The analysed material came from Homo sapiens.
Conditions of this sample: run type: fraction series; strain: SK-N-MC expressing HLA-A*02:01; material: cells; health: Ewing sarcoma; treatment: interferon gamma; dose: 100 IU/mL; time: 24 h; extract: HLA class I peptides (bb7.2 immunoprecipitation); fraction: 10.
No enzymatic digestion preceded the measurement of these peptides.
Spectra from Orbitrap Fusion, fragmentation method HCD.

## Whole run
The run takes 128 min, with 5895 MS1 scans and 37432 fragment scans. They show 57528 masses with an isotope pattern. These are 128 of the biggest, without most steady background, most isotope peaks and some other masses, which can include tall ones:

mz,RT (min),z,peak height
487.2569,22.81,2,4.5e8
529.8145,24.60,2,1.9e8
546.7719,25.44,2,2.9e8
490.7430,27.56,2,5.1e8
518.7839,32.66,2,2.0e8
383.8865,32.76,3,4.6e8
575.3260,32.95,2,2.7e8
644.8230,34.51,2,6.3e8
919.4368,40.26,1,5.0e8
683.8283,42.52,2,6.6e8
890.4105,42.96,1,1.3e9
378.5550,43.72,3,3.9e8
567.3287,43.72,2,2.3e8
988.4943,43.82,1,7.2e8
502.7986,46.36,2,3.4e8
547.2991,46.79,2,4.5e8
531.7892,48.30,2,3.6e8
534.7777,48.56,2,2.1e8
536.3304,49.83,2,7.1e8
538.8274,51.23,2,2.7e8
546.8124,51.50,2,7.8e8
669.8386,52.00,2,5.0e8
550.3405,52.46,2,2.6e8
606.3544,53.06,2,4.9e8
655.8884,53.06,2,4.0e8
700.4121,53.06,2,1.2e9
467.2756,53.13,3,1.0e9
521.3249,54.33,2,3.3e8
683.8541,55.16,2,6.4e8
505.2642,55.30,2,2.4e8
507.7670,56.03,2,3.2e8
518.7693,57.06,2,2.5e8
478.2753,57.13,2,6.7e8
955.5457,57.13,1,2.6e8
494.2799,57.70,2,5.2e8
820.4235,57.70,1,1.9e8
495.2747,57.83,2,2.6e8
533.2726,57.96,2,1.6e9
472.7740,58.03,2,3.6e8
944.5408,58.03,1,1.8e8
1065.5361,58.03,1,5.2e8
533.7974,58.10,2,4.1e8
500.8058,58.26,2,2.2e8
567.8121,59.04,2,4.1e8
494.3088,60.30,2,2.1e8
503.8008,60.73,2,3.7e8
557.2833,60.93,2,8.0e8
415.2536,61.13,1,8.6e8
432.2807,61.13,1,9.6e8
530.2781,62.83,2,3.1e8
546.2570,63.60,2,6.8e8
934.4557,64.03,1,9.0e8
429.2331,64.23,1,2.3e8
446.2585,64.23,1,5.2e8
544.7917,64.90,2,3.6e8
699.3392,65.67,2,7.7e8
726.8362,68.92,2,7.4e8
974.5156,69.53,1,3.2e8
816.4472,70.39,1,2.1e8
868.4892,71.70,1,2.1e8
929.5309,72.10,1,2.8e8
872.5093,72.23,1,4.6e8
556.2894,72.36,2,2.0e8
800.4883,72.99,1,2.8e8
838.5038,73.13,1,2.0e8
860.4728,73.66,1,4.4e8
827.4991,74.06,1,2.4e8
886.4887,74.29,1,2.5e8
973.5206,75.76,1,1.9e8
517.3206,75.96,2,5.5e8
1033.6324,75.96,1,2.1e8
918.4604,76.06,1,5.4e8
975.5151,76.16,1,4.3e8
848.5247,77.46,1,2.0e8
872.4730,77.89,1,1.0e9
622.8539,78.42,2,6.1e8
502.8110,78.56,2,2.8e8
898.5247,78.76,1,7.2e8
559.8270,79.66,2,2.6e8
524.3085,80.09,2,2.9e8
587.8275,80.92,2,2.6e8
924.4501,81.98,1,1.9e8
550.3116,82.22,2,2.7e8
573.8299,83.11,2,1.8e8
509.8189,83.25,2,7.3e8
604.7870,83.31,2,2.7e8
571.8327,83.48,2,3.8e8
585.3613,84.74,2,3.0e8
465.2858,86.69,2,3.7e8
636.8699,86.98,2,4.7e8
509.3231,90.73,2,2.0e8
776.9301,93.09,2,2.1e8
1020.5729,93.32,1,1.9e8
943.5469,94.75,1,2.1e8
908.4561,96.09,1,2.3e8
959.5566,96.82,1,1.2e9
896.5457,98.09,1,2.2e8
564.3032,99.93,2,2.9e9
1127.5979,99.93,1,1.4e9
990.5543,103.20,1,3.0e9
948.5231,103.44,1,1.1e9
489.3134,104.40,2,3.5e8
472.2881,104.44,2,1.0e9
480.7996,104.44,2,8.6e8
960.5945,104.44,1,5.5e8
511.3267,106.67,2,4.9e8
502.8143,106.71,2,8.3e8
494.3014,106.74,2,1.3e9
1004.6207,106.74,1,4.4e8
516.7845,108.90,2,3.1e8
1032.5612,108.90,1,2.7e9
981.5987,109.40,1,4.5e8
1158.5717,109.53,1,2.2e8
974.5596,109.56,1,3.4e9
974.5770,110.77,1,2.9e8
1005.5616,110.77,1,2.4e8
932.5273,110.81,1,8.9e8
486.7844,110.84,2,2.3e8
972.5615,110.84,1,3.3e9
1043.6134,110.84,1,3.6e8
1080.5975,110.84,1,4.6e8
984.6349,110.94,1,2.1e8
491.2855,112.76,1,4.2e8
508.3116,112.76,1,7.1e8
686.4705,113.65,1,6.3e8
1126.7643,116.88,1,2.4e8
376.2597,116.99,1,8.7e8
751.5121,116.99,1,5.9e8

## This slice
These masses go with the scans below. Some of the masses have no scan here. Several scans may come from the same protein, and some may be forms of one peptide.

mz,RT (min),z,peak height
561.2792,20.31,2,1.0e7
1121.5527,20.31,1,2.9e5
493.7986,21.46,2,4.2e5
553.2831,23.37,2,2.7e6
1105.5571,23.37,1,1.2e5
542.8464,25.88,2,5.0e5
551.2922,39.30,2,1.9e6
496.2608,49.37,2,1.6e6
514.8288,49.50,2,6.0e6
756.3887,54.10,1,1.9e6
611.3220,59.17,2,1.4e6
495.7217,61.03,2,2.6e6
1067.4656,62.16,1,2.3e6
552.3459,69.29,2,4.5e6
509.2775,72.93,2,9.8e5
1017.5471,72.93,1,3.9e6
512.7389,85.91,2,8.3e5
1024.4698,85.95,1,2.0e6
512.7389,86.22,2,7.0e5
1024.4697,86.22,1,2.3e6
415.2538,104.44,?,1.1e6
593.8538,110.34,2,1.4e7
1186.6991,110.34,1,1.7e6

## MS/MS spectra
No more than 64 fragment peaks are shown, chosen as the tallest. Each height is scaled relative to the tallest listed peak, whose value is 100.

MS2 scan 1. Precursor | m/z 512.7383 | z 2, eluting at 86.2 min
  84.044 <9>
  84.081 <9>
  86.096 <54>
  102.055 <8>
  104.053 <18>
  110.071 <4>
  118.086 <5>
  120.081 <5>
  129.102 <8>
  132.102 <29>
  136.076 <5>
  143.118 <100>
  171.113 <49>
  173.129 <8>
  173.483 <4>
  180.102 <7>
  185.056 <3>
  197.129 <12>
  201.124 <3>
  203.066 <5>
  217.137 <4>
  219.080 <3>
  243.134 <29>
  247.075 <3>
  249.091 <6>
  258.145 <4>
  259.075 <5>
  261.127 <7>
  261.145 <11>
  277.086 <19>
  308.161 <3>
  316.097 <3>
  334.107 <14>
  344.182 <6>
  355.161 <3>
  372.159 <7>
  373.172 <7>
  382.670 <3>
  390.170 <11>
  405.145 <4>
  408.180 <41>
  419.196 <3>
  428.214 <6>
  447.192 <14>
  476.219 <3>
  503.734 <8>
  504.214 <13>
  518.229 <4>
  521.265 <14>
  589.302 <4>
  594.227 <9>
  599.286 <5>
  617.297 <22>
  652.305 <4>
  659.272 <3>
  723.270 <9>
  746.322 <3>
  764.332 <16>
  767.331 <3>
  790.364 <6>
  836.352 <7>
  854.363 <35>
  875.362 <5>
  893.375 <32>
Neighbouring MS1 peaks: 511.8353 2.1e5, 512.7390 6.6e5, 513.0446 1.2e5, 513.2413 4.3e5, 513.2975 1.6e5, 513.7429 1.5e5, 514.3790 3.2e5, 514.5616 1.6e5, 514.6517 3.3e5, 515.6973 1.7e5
Peak assignments: y1 at 132.102 | y2 at 261.145 | y3 at 408.180 | y4 at 521.265 | y5 at 652.305 | y6 at 767.331 | y7 at 854.363 | b2 at 171.113 | b3 at 258.145 | b4 at 373.172 | b5 at 504.214 | b6 at 617.297 | b7 at 764.332 | b8 at 893.375 | y2-H2O at 243.134 | y3-CH4SO at 344.182 | y3-H2O at 390.170 | y7-CH4SO at 790.364 | y7-H2O at 836.352 | b4-H2O at 355.161 | b6-H2O at 599.286 | b7-H2O at 746.322 | b8-H2O at 875.362 | a2 at 143.118 | a5 at 476.219 | a6 at 589.302 | precursor-H2O^2+ at 503.734 | internal SD-H2O at 185.056 | internal SD at 203.066 | internal DM-CO at 219.080 | internal DM at 247.075 | internal M[+15.9949]E-CO at 249.091 | internal M[+15.9949]E-H2O at 259.075 | internal IM[+15.9949] at 261.127 | internal M[+15.9949]E at 277.086 | internal SDM-H2O at 316.097 | internal SDM at 334.107 | internal SDMI at 447.192 | immonium E-H2O at 84.044 | immonium L/I at 86.096 | immonium E at 102.055 | immonium M at 104.053
Proposed sequence: AVSDMIM[+15.9949]EL (firm, 99%)
Protein: Structural maintenance of chromosomes protein 3 (SMC3, Q9UQE7)

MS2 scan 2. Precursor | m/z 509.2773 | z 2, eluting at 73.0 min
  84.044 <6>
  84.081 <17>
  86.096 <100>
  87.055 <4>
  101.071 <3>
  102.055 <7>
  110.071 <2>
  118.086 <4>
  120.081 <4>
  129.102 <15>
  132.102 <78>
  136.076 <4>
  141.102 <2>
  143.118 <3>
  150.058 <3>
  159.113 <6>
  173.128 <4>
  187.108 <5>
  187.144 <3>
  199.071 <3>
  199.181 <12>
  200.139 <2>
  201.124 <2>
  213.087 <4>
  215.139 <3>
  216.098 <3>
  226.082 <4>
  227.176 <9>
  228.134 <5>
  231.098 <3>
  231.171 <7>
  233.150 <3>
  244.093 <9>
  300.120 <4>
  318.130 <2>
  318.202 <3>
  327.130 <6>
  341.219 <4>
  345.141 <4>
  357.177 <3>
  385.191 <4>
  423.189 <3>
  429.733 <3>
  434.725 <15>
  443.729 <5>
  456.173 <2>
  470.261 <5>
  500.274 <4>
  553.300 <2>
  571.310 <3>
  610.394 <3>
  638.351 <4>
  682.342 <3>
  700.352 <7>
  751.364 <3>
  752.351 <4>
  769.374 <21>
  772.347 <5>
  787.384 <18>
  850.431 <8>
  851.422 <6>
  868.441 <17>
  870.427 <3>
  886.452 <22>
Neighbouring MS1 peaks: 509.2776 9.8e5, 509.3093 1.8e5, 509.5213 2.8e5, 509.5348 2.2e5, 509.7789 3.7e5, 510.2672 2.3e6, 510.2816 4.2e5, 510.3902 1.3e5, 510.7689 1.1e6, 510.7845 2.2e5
Peak assignments: y1 at 132.102 | y2 at 231.171 | y3 at 318.202 | b2 at 227.176 | b3 at 341.219 | b4 at 470.261 | b5 at 571.310 | b6 at 700.352 | b7 at 787.384 | b8 at 886.452 | b5-H2O at 553.300 | b6-H2O at 682.342 | b7-H2O at 769.374 | b8-H2O at 868.441 | a2 at 199.181 | precursor-H2O^2+ at 500.274 | internal SV-CO at 159.113 | internal SV at 187.108 | internal LN-CO at 200.139 | internal ET-H2O at 213.087 | internal NE-CO at 216.098 | internal NE-H2O at 226.082 | internal LN at 228.134 | internal ET at 231.098 | internal NE at 244.093 | internal TES-H2O at 300.120 | internal TES at 318.130 | internal NET-H2O at 327.130 | internal NET at 345.141 | internal LNE at 357.177 | immonium E-H2O at 84.044 | immonium L/I at 86.096 | immonium N at 87.055 | immonium E at 102.055
Proposed sequence: LLNETESVL (firm, 99%)
Protein: Metastasis-associated protein MTA3 (MTA3, Q9BTC8)

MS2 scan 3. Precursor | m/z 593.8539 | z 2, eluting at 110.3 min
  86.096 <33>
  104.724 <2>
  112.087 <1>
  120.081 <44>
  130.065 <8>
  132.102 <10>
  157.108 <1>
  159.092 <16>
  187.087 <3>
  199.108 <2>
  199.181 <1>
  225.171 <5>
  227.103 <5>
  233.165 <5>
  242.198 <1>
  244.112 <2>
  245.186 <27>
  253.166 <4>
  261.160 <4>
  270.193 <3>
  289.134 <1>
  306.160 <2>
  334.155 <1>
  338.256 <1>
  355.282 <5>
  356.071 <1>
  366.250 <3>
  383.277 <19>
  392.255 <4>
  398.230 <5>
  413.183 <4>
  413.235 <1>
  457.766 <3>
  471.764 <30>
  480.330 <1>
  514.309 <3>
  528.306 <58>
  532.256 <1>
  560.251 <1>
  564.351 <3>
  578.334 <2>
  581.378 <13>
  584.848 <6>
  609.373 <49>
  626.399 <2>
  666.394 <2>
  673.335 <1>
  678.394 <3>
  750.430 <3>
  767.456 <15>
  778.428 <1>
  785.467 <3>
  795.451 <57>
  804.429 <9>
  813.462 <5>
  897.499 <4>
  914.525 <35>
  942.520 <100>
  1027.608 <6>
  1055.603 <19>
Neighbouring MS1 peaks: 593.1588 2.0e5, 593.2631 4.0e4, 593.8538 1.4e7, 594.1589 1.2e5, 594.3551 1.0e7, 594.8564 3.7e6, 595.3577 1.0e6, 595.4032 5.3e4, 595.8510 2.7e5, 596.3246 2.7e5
Peak assignments: y1 at 132.102 | y2 at 245.186 | y3 at 392.255 | y4 at 578.334 | y6 at 804.429 | b2 at 270.193 | b3 at 383.277 | b4 at 480.330 | b5 at 609.373 | b6 at 795.451 | b6^2+ at 398.230 | b7 at 942.520 | b7^2+ at 471.764 | b8 at 1055.603 | b8^2+ at 528.306 | b2-NH3 at 253.166 | b3-NH3 at 366.250 | b6-NH3 at 778.428 | a2 at 242.198 | a3 at 355.282 | a5 at 581.378 | a6 at 767.456 | a7 at 914.525 | a8 at 1027.608 | precursor-H2O^2+ at 584.848 | internal PE-CO at 199.108 | internal PE at 227.103 | internal FL-CO at 233.165 | internal FL at 261.160 | internal WF-CO at 306.160 | internal WF at 334.155 | internal PEW at 413.183 | internal PEWF at 560.251 | internal PEWFL at 673.335 | immonium L/I at 86.096 | immonium R-NH3 at 112.087 | immonium F at 120.081 | immonium W at 159.092
Proposed sequence: RLLPEWFLL (firm, 99%)
Protein: Neurexophilin-4 (NXPH4, O95158)

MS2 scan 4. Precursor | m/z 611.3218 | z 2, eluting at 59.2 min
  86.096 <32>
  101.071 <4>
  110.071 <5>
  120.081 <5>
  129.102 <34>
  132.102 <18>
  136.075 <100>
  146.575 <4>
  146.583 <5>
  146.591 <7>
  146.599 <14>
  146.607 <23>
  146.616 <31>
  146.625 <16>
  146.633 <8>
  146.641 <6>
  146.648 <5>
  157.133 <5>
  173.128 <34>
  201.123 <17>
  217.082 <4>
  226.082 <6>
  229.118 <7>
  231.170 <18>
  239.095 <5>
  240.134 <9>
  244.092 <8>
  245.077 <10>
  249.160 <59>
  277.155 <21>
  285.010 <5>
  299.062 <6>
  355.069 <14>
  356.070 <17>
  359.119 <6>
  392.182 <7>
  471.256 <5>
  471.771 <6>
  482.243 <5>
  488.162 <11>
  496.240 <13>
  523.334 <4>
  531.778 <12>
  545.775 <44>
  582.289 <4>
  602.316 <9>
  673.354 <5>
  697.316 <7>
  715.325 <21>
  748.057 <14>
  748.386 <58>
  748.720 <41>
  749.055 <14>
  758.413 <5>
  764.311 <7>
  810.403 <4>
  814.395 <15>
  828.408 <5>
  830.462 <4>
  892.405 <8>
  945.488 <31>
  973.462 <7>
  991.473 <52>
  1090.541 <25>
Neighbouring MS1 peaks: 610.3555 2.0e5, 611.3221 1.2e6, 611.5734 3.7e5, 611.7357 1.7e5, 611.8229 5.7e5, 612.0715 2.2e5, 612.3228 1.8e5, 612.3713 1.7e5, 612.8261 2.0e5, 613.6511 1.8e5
Peak assignments: y1 at 132.102 | y2 at 231.170 | y7 at 830.462 | y8 at 945.488 | b2 at 277.155 | b3 at 392.182 | b6 at 764.311 | b7 at 892.405 | b8 at 991.473 | b8^2+ at 496.240 | b9 at 1090.541 | b9^2+ at 545.775 | b8-H2O at 973.462 | a2 at 249.160 | precursor-H2O^2+ at 602.316 | internal LD-CO at 201.123 | internal DE-CO at 217.082 | internal EN-H2O at 226.082 | internal LD at 229.118 | internal EN at 244.092 | internal DE at 245.077 | internal DEN at 359.119 | internal NEKV at 471.256 | internal DENE at 488.162 | immonium L/I at 86.096 | immonium Y at 136.075
Proposed sequence: YLDENEKVVL (firm, 99%)
Protein: Bone morphogenetic protein 2 (BMP2, P12643)

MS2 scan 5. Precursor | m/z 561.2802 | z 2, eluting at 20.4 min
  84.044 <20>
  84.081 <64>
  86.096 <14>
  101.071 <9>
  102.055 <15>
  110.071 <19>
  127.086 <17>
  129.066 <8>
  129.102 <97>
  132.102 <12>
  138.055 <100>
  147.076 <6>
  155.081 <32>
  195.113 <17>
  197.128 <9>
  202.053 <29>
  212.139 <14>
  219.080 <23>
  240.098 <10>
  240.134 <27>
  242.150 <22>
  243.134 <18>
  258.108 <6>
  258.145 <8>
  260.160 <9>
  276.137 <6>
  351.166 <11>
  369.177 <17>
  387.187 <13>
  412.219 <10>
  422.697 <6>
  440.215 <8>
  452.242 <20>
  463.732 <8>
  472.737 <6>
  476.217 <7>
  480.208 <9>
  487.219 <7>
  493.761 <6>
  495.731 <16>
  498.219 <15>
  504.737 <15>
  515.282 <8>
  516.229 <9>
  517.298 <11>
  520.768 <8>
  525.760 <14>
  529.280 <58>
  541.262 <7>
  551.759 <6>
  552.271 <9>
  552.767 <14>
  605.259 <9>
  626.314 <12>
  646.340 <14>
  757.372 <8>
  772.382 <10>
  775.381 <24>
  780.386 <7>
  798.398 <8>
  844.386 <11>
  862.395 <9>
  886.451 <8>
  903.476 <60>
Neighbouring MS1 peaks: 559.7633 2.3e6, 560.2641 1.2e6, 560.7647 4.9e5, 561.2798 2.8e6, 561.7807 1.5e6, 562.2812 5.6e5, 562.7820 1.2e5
Peak assignments: y1 at 132.102 | y2 at 260.160 | y4 at 517.298 | y5 at 646.340 | y6 at 775.381 | y7 at 903.476 | y7^2+ at 452.242 | y8^2+ at 525.760 | b2 at 219.080 | b4 at 476.217 | b5 at 605.259 | b7 at 862.395 | b8^2+ at 495.731 | y2-H2O at 242.150 | y2-NH3 at 243.134 | y6-H2O at 757.372 | y7-NH3 at 886.451 | y8-CH4SO^2+ at 493.761 | b2-CH4SO at 155.081 | b4-CH4SO at 412.219 | b5-CH4SO at 541.262 | b7-CH4SO at 798.398 | b7-H2O at 844.386 | b7-H2O^2+ at 422.697 | b8-NH3^2+ at 487.219 | precursor-CH4SO^2+ at 529.280 | precursor-H2O^2+ at 552.271 | precursor-NH3^2+ at 552.767 | internal KEE-H2O at 369.177 | internal KEE at 387.187 | internal KEEK at 515.282 | internal EEKE at 516.229 | immonium E-H2O at 84.044 | immonium K-NH3 at 84.081 | immonium L/I at 86.096 | immonium Q at 101.071 | immonium E at 102.055
Proposed sequence: AM[+15.9949]KEEKEQL (firm, 99%)
Protein: Structural maintenance of chromosomes protein 3 (SMC3, Q9UQE7)

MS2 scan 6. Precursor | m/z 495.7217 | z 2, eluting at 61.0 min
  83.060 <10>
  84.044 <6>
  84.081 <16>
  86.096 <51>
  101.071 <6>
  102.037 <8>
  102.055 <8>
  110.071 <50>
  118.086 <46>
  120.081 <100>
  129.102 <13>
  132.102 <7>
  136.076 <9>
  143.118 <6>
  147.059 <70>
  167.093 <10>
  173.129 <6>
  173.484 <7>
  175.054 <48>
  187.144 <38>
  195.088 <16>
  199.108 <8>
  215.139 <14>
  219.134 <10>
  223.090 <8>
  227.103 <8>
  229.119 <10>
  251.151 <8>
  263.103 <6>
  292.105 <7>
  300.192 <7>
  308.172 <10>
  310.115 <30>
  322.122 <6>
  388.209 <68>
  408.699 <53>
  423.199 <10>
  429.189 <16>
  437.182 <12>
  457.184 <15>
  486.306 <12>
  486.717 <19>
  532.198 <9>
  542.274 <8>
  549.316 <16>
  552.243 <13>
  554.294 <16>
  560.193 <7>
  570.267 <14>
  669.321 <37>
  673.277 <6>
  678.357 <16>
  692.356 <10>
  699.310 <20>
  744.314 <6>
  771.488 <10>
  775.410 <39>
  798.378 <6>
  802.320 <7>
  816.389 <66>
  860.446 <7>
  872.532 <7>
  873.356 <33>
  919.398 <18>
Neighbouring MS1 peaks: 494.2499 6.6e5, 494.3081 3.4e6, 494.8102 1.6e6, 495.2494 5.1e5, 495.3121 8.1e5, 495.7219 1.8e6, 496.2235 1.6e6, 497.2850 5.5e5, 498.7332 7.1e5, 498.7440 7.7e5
Peak assignments: y1 at 118.086 | y5 at 554.294 | y6 at 669.321 | y7 at 816.389 | y7^2+ at 408.699 | y8 at 919.398 | b2 at 175.054 | b3 at 322.122 | b7 at 744.314 | b8 at 873.356 | b8^2+ at 437.182 | y2-H2O at 229.119 | y7-H2O at 798.378 | a2 at 147.059 | precursor-H2O^2+ at 486.717 | internal GH-CO at 167.093 | internal GH at 195.088 | internal HL at 251.151 | internal FD at 263.103 | internal GHL at 308.172 | internal DGH at 310.115 | internal DGHL at 423.199 | internal FDGH at 457.184 | immonium E-H2O at 84.044 | immonium L/I at 86.096 | immonium E at 102.055 | immonium H at 110.071 | immonium F at 120.081
Proposed sequence: ACFDGHLEV (firm, 99%)
Protein: Protein fem-1 homolog A (FEM1A, Q9BSK4)

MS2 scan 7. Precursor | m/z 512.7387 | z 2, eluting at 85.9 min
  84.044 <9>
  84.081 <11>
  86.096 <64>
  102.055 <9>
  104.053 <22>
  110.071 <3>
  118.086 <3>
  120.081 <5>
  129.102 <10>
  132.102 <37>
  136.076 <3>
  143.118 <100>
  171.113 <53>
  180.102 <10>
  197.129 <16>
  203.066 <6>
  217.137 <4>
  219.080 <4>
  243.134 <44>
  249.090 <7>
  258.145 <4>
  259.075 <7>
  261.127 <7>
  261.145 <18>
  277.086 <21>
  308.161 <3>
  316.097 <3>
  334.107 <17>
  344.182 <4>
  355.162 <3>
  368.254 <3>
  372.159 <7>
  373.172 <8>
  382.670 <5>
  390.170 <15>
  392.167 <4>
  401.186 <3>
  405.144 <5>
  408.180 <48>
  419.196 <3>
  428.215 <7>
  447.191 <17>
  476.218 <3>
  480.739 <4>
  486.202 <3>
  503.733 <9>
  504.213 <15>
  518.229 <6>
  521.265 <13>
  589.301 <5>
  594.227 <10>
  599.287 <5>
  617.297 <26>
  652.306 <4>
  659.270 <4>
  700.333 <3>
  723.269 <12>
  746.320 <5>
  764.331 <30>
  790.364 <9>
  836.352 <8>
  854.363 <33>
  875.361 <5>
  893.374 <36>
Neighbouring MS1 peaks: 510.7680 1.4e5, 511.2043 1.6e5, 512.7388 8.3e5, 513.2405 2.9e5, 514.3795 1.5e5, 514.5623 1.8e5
Same precursor as scan 1 and at about the same time. Shared peaks include scan 1's b7, b8, y1, y2, y3, y4, y5 and y7.
Peak assignments: y1 at 132.102 | y2 at 261.145 | y3 at 408.180 | y4 at 521.265 | y5 at 652.306 | y7 at 854.363 | b2 at 171.113 | b3 at 258.145 | b4 at 373.172 | b5 at 504.213 | b6 at 617.297 | b7 at 764.331 | b8 at 893.374 | y2-H2O at 243.134 | y3-CH4SO at 344.182 | y3-H2O at 390.170 | y7-CH4SO at 790.364 | y7-H2O at 836.352 | b4-H2O at 355.162 | b5-H2O at 486.202 | b6-H2O at 599.287 | b7-CH4SO at 700.333 | b7-H2O at 746.320 | b8-H2O at 875.361 | a2 at 143.118 | a5 at 476.218 | a6 at 589.301 | precursor-CH4SO^2+ at 480.739 | precursor-H2O^2+ at 503.733 | internal SD at 203.066 | internal M[+15.9949]E-CO at 249.090 | internal M[+15.9949]E-H2O at 259.075 | internal IM[+15.9949] at 261.127 | internal M[+15.9949]E at 277.086 | internal SDM-H2O at 316.097 | internal SDM at 334.107 | internal MIM[+15.9949] at 392.167 | internal SDMI at 447.191 | immonium E-H2O at 84.044 | immonium L/I at 86.096 | immonium E at 102.055 | immonium M at 104.053
Proposed sequence: AVSDMIM[+15.9949]EL (firm, 99%)
Protein: Structural maintenance of chromosomes protein 3 (SMC3, Q9UQE7)

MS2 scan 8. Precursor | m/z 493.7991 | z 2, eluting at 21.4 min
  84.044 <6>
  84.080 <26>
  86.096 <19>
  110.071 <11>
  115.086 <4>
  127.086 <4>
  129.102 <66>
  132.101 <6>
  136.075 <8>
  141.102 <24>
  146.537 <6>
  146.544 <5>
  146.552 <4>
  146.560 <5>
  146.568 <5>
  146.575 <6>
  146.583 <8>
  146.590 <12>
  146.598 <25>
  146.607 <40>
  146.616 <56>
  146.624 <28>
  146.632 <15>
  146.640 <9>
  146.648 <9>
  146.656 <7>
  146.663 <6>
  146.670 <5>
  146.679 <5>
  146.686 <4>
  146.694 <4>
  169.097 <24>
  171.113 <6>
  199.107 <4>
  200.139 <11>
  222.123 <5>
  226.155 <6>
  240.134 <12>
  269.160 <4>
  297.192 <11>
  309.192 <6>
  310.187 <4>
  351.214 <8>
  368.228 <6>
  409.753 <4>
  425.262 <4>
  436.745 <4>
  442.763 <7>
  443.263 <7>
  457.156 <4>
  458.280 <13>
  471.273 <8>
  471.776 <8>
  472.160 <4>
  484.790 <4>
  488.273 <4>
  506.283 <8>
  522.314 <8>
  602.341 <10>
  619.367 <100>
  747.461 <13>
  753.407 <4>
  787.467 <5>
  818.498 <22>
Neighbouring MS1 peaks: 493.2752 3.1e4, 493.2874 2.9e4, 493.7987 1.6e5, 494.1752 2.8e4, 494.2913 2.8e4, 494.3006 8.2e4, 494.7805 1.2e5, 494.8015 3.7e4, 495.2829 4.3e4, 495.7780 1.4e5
Peak assignments: y1 at 132.101 | y2 at 269.160 | y3 at 425.262 | y4 at 522.314 | y5 at 619.367 | y5^2+ at 310.187 | y6 at 747.461 | y7 at 818.498 | y7^2+ at 409.753 | y8^2+ at 458.280 | b2 at 169.097 | b3 at 240.134 | b4 at 368.228 | y5-NH3 at 602.341 | b3-H2O at 222.123 | a2 at 141.102 | precursor-H2O^2+ at 484.790 | internal PAK at 297.192 | internal PPR at 351.214 | internal PPRH at 488.273 | immonium K-NH3 at 84.080 | immonium L/I at 86.096 | immonium H at 110.071
Proposed sequence: APAKPPRHL (firm, 99%)
Protein: WD repeat-containing protein 44 (WDR44, Q5JSH3)

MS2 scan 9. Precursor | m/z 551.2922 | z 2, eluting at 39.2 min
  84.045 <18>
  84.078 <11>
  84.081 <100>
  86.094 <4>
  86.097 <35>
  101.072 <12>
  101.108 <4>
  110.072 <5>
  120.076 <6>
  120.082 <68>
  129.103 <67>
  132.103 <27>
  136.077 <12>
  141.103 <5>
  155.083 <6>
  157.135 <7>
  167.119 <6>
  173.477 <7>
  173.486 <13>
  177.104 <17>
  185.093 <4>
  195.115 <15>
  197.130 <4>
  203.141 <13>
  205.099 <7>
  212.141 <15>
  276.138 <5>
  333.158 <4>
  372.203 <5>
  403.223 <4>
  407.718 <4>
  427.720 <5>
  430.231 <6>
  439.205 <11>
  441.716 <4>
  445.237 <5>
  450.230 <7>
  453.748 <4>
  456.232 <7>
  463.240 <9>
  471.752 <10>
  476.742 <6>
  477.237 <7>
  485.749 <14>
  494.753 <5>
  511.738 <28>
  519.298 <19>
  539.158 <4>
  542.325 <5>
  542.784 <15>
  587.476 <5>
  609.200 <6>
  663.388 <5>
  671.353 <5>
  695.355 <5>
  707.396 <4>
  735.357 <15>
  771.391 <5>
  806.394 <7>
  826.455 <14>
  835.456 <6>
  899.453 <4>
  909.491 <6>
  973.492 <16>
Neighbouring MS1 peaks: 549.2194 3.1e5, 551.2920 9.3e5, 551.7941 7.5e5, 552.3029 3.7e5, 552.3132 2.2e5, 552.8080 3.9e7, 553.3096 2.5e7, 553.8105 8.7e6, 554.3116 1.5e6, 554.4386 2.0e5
Peak assignments: y1 at 132.103 | y2 at 203.141 | y6 at 663.388 | y7 at 826.455 | y8 at 973.492 | b2 at 276.138 | b3 at 439.205 | b6 at 771.391 | b7 at 899.453 | b7^2+ at 450.230 | b8^2+ at 485.749 | y8-CH4SO at 909.491 | b2-CH4SO at 212.141 | b6-CH4SO at 707.396 | b7-CH4SO at 835.456 | b7-NH3^2+ at 441.716 | b8-H2O^2+ at 476.742 | b8-NH3^2+ at 477.237 | a1 at 101.108 | precursor-CH4SO^2+ at 519.298 | precursor-NH3^2+ at 542.784 | internal GFQ at 333.158 | immonium Q-NH3 at 84.045 | immonium K-NH3 at 84.081 | immonium L/I at 86.097 | immonium Q at 101.072 | immonium F at 120.082 | immonium Y at 136.077
Proposed sequence: KM[+15.9949]YKGFQAL (firm, 99%)
Protein: Metalloproteinase inhibitor 1 (TIMP1, P01033)

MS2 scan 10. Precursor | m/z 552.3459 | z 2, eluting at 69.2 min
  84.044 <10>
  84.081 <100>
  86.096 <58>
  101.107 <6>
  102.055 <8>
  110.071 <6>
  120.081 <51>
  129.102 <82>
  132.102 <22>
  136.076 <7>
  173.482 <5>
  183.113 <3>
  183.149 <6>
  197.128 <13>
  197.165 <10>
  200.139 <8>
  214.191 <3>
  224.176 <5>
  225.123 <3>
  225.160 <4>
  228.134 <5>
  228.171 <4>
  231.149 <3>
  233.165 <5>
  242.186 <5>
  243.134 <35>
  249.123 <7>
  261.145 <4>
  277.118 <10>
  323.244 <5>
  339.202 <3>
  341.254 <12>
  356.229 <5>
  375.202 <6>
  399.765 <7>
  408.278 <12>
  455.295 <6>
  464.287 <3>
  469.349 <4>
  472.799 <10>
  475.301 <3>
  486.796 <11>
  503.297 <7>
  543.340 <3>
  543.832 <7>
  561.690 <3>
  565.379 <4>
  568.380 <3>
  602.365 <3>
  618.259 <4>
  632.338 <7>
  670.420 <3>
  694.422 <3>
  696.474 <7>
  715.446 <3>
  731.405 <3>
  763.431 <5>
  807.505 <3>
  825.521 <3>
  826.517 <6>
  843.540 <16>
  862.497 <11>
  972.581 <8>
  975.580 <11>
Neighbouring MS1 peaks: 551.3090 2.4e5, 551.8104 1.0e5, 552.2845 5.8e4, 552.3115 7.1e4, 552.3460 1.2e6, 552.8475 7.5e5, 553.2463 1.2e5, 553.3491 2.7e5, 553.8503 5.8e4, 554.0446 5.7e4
Peak assignments: y1 at 132.102 | y2 at 261.145 | y6 at 763.431 | y7 at 862.497 | y8 at 975.580 | b2 at 242.186 | b3 at 341.254 | b4 at 469.349 | b6 at 696.474 | b7 at 843.540 | b8 at 972.581 | b8^2+ at 486.796 | y2-H2O at 243.134 | b2-H2O at 224.176 | b2-NH3 at 225.160 | b3-H2O at 323.244 | b5-H2O at 565.379 | b7-H2O at 825.521 | b7-NH3 at 826.517 | a1 at 101.107 | a2 at 214.191 | precursor-H2O^2+ at 543.340 | precursor-NH3^2+ at 543.832 | internal NL-CO at 200.139 | internal NL at 228.134 | internal VK at 228.171 | internal FE-CO at 249.123 | internal FE at 277.118 | internal KNL at 356.229 | internal NLF at 375.202 | internal LVKN at 455.295 | internal KNLF at 503.297 | immonium E-H2O at 84.044 | immonium K-NH3 at 84.081 | immonium L/I at 86.096 | immonium E at 102.055 | immonium F at 120.081
Proposed sequence: KLVKNLFEL (firm, 99%)
Protein: Vacuolar protein sorting-associated protein 4A (VPS4A, Q9UN37)

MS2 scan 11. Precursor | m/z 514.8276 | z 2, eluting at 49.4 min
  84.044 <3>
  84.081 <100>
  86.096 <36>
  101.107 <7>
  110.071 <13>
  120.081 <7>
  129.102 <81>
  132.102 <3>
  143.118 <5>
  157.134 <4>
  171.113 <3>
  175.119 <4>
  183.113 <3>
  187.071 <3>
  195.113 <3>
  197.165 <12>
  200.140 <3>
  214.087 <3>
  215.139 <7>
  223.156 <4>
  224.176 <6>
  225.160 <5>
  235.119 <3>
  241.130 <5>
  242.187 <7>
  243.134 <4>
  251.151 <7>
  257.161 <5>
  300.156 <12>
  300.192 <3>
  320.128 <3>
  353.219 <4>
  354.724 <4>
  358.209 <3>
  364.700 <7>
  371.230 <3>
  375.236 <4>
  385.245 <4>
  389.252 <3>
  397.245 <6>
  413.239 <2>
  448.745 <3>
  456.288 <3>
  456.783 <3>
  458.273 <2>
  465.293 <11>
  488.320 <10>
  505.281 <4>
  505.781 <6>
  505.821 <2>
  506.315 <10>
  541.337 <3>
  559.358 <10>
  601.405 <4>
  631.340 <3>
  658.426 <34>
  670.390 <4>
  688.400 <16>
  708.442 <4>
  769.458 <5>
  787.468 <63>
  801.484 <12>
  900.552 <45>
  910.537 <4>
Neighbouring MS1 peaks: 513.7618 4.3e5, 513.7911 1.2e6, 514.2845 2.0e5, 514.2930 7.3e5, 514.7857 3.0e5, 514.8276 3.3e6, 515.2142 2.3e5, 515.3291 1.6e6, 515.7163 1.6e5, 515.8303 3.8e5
Peak assignments: y3 at 375.236 | y4 at 488.320 | y5 at 601.405 | y6 at 658.426 | y7 at 787.468 | y8 at 900.552 | b2 at 242.187 | b3 at 371.230 | b5 at 541.337 | b8^2+ at 456.288 | y2-NH3 at 257.161 | y3-NH3 at 358.209 | y7-H2O at 769.458 | b2-H2O at 224.176 | b2-NH3 at 225.160 | b3-H2O at 353.219 | a1 at 101.107 | precursor-H2O^2+ at 505.821 | precursor-NH3^2+ at 506.315 | internal LEG at 300.156 | internal GIIT at 385.245 | internal LEGI at 413.239 | immonium E-H2O at 84.044 | immonium K-NH3 at 84.081 | immonium L/I at 86.096
Proposed sequence: KLEGIITRV (firm, 99%)
Protein: Structural maintenance of chromosomes protein 3 (SMC3, Q9UQE7)

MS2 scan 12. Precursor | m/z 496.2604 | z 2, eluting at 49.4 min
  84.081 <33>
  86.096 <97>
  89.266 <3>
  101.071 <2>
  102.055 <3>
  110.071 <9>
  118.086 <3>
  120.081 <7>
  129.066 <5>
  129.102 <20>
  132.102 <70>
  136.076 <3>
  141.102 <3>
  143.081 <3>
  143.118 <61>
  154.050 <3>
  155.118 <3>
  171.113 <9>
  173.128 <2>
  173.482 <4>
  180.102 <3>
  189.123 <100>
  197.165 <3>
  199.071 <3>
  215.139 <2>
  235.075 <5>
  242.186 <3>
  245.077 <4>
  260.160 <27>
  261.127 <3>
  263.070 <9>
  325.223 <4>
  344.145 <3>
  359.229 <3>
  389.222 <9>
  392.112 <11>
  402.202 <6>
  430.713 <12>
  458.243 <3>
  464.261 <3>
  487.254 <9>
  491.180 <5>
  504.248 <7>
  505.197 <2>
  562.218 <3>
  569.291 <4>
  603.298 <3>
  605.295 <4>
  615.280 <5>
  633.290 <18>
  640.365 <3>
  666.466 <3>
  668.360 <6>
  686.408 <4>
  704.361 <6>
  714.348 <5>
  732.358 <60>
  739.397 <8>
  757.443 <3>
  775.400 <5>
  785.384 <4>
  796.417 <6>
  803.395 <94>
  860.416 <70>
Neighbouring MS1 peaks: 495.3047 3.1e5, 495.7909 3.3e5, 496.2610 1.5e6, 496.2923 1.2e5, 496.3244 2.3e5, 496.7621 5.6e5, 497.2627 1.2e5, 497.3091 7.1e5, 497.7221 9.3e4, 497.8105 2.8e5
Peak assignments: y1 at 132.102 | y2 at 189.123 | y3 at 260.160 | y4 at 359.229 | y6 at 603.298 | b2 at 242.186 | b3 at 389.222 | b4 at 504.248 | b5 at 633.290 | b6 at 732.358 | b7 at 803.395 | b7^2+ at 402.202 | b8 at 860.416 | b8^2+ at 430.713 | y2-H2O at 171.113 | b3-CH4SO at 325.223 | b5-CH4SO at 569.291 | b5-H2O at 615.280 | b6-CH4SO at 668.360 | b6-H2O at 714.348 | b7-CH4SO at 739.397 | b7-H2O at 785.384 | b8-CH4SO at 796.417 | a5 at 605.295 | a6 at 704.361 | a7 at 775.400 | precursor-CH4SO^2+ at 464.261 | precursor-H2O^2+ at 487.254 | internal AG-CO at 101.071 | internal AG at 129.066 | internal M[+15.9949]D-CO at 235.075 | internal DE at 245.077 | internal LM[+15.9949] at 261.127 | internal M[+15.9949]D at 263.070 | internal DEV at 344.145 | internal M[+15.9949]DE at 392.112 | internal M[+15.9949]DEV at 491.180 | internal LM[+15.9949]DE at 505.197 | immonium K-NH3 at 84.081 | immonium L/I at 86.096 | immonium E at 102.055
Proposed sequence: KLM[+15.9949]DEVAGI (firm, 99%)
Protein: Cytosolic acyl coenzyme A thioester hydrolase (ACOT7, O00154)

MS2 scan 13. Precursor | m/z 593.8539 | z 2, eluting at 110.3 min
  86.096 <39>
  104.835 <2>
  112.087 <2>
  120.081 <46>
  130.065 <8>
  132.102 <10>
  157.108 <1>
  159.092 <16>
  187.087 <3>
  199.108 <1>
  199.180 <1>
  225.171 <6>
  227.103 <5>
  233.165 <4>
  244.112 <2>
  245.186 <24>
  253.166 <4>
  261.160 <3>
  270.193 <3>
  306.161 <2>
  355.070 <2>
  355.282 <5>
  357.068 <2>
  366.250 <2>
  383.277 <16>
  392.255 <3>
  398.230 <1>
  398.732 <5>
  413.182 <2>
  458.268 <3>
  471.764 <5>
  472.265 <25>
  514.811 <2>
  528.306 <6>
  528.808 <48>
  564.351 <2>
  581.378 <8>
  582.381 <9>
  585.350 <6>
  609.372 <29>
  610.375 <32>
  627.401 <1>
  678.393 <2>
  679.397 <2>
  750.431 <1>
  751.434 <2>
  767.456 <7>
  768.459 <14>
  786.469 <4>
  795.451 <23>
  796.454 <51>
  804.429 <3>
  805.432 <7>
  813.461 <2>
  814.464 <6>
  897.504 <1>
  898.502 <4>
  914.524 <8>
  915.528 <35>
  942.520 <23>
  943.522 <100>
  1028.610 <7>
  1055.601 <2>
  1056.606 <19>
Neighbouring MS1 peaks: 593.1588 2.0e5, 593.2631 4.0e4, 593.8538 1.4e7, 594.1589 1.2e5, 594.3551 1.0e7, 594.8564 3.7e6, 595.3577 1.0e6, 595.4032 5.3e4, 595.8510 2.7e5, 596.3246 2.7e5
Same precursor as scan 3 and at about the same time. Shared peaks include scan 3's b7, b7^2+, b8, b8^2+, y1, y2, y3 and y6.
Peak assignments: y1 at 132.102 | y2 at 245.186 | y3 at 392.255 | y6 at 804.429 | b2 at 270.193 | b3 at 383.277 | b5 at 609.372 | b6 at 795.451 | b6^2+ at 398.230 | b7 at 942.520 | b7^2+ at 471.764 | b8 at 1055.601 | b8^2+ at 528.306 | b2-NH3 at 253.166 | b3-NH3 at 366.250 | a3 at 355.282 | a5 at 581.378 | a6 at 767.456 | a7 at 914.524 | internal PEW at 413.182 | immonium L/I at 86.096 | immonium R-NH3 at 112.087 | immonium F at 120.081 | immonium W at 159.092
Proposed sequence: RLLPEWFLL (firm, 99%)
Protein: Neurexophilin-4 (NXPH4, O95158)

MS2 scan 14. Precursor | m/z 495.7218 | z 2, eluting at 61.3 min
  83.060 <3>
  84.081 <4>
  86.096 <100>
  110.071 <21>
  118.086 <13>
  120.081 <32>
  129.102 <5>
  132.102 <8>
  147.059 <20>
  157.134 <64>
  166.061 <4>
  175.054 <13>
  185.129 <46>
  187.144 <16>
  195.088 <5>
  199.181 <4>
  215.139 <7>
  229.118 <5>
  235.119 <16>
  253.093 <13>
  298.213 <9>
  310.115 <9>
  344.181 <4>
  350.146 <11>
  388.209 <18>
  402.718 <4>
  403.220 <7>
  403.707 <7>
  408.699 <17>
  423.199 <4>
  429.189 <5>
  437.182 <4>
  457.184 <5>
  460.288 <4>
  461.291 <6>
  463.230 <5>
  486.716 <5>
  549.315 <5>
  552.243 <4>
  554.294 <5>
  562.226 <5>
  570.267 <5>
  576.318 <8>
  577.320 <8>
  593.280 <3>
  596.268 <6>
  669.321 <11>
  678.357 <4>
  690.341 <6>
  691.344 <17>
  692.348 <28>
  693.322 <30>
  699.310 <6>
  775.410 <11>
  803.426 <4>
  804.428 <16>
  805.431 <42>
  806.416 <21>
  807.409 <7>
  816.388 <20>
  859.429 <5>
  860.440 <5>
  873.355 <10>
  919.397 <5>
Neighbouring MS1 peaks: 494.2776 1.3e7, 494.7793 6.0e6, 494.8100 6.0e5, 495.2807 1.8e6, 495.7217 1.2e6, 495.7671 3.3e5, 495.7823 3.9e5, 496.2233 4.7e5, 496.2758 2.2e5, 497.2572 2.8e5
The same precursor as scan 6 and at about the same time. Recurring here: scan 6's b8, b8^2+, y1, y5, y6, y7, y7^2+ and y8.
Peak assignments: y1 at 118.086 | y5 at 554.294 | y6 at 669.321 | y7 at 816.388 | y7^2+ at 408.699 | y8 at 919.397 | b2 at 175.054 | b8 at 873.355 | b8^2+ at 437.182 | y2-H2O at 229.118 | a2 at 147.059 | precursor-H2O^2+ at 486.716 | internal DGH at 310.115 | internal DGHL at 423.199 | internal FDGH at 457.184 | immonium L/I at 86.096 | immonium H at 110.071 | immonium F at 120.081
Proposed sequence: ACFDGHLEV (firm, 99%)
Protein: Protein fem-1 homolog A (FEM1A, Q9BSK4)
Probably co-isolated: ALLPHDPDL, 2+, precursor 495.77. Ions: y1 at 132.102 | b2 at 185.129 | b3 at 298.213 | y3 at 344.181 | y5 at 596.268 | y6 at 693.322 | b8 at 859.429

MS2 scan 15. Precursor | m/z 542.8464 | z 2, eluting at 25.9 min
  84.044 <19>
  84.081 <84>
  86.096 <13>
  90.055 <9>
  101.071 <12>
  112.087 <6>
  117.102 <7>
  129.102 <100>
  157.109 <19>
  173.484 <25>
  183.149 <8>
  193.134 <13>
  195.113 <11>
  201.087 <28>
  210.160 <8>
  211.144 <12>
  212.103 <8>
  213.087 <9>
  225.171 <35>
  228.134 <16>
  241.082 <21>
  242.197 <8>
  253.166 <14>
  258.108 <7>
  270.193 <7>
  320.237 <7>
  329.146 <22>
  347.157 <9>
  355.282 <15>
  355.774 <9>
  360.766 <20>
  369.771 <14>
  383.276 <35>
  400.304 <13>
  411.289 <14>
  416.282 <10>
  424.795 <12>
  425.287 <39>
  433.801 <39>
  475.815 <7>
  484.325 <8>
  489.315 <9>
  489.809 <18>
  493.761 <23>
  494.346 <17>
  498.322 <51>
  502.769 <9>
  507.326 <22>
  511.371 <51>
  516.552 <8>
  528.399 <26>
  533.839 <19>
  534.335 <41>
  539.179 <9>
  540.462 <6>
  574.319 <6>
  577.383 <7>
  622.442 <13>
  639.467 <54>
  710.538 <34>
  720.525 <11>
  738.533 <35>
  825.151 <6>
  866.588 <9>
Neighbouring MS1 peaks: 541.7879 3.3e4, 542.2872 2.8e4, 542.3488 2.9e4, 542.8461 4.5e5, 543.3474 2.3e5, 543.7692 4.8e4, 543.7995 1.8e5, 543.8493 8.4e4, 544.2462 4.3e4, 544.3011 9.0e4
Peak assignments: y1 at 90.055 | y3 at 347.157 | y5 at 574.319 | b2 at 270.193 | b3 at 383.276 | b4 at 511.371 | b5 at 639.467 | b5^2+ at 320.237 | b6 at 738.533 | b6^2+ at 369.771 | b7 at 866.588 | b7^2+ at 433.801 | b8^2+ at 498.322 | y2-H2O at 201.087 | y3-H2O at 329.146 | b2-NH3 at 253.166 | b4-NH3 at 494.346 | b5-NH3 at 622.442 | b6-H2O at 720.525 | b6-H2O^2+ at 360.766 | b7-H2O^2+ at 424.795 | b7-NH3^2+ at 425.287 | b8-H2O^2+ at 489.315 | b8-NH3^2+ at 489.809 | a2 at 242.197 | a3 at 355.282 | a6 at 710.538 | precursor-H2O^2+ at 533.839 | precursor-NH3^2+ at 534.335 | internal VQ at 228.134 | internal QE at 258.108 | internal KKVQ at 484.325 | immonium E-H2O at 84.044 | immonium K-NH3 at 84.081 | immonium L/I at 86.096 | immonium Q at 101.071 | immonium R-NH3 at 112.087
Proposed sequence: RLIKKVQEA (firm, 99%)
Protein: Golgi phosphoprotein 3 (GOLPH3, Q9H4A6)

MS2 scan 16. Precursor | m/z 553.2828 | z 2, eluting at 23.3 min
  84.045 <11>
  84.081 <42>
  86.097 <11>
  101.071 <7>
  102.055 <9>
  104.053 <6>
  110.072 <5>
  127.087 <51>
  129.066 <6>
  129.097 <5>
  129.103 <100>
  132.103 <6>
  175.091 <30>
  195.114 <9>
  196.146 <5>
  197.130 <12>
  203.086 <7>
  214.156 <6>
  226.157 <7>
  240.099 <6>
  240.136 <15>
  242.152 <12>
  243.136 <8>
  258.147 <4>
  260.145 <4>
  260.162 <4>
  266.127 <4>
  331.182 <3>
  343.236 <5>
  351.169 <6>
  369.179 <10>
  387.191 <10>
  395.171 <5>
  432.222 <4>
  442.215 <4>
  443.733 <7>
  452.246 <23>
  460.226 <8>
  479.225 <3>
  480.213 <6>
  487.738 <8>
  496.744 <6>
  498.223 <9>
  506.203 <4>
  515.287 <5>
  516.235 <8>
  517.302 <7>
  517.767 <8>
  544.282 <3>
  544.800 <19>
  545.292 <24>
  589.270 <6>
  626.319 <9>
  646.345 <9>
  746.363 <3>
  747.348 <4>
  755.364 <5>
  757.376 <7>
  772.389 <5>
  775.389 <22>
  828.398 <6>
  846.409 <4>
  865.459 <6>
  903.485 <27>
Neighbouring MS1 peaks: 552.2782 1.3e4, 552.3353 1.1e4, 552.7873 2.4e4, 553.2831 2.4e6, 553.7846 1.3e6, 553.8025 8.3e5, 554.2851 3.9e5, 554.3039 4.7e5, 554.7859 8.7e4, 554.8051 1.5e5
Relative to scan 5, the neutral mass is about 15.99 Da lighter. The peaks in common include scan 5's y1, y2, y4, y5, y6, y7 and y7^2+. Shifted by that mass, divided by the ion's charge: that scan's b2 to 203.086, b4 to 460.226, b5 to 589.270, b7 to 846.409, b8^2+ to 487.738.
Peak assignments: y1 at 132.103 | y2 at 260.162 | y4 at 517.302 | y5 at 646.345 | y6 at 775.389 | y7 at 903.485 | y7^2+ at 452.246 | y8^2+ at 517.767 | b2 at 203.086 | b3 at 331.182 | b4 at 460.226 | b5 at 589.270 | b7 at 846.409 | b8^2+ at 487.738 | y2-H2O at 242.152 | y2-NH3 at 243.136 | y6-H2O at 757.376 | y7-NH3^2+ at 443.733 | b4-H2O at 442.215 | b7-H2O at 828.398 | b8-NH3^2+ at 479.225 | a2 at 175.091 | precursor-H2O^2+ at 544.282 | internal KEE-H2O at 369.179 | internal KEE at 387.191 | internal KEEK at 515.287 | internal EEKE at 516.235 | immonium E-H2O at 84.045 | immonium K-NH3 at 84.081 | immonium L/I at 86.097 | immonium Q at 101.071 | immonium E at 102.055 | immonium M at 104.053
Proposed sequence: AMKEEKEQL (firm, 99%)
Protein: Structural maintenance of chromosomes protein 3 (SMC3, Q9UQE7)

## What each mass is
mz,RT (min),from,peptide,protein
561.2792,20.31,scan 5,AM[+15.9949]KEEKEQL,SMC3
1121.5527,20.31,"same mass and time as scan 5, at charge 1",AM[+15.9949]KEEKEQL,SMC3
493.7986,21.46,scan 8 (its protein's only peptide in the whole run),APAKPPRHL,WDR44 (rests on one peptide)
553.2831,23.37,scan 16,AMKEEKEQL,SMC3
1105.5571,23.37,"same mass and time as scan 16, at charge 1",AMKEEKEQL,SMC3
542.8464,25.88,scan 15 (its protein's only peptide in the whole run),RLIKKVQEA,GOLPH3 (rests on one peptide)
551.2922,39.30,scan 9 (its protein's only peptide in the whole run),KM[+15.9949]YKGFQAL,TIMP1 (rests on one peptide)
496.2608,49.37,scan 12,KLM[+15.9949]DEVAGI,ACOT7
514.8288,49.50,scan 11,KLEGIITRV,SMC3
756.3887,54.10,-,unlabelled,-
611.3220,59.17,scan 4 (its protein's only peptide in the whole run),YLDENEKVVL,BMP2 (rests on one peptide)
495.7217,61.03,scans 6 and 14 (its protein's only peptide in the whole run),ACFDGHLEV,FEM1A (rests on one peptide)
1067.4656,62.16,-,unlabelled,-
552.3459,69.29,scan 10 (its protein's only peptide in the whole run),KLVKNLFEL,VPS4A (rests on one peptide)
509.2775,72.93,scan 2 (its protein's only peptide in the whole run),LLNETESVL,MTA3 (rests on one peptide)
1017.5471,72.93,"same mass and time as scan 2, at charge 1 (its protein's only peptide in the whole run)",LLNETESVL,MTA3 (rests on one peptide)
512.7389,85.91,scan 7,AVSDMIM[+15.9949]EL,SMC3
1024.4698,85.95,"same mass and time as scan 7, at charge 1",AVSDMIM[+15.9949]EL,SMC3
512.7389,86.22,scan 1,AVSDMIM[+15.9949]EL,SMC3
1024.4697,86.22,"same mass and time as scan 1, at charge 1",AVSDMIM[+15.9949]EL,SMC3
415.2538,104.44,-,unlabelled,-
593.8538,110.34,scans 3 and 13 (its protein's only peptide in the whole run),RLLPEWFLL,NXPH4 (rests on one peptide)
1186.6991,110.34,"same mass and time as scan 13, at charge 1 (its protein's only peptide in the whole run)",RLLPEWFLL,NXPH4 (rests on one peptide)

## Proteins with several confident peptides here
- Scans 1, 5, 7, 11 and 16: 3 peptides of Structural maintenance of chromosomes protein 3 (SMC3, Q9UQE7). These scans cover residues 283-291, 820-828 and 1156-1164 of its 1217 residues.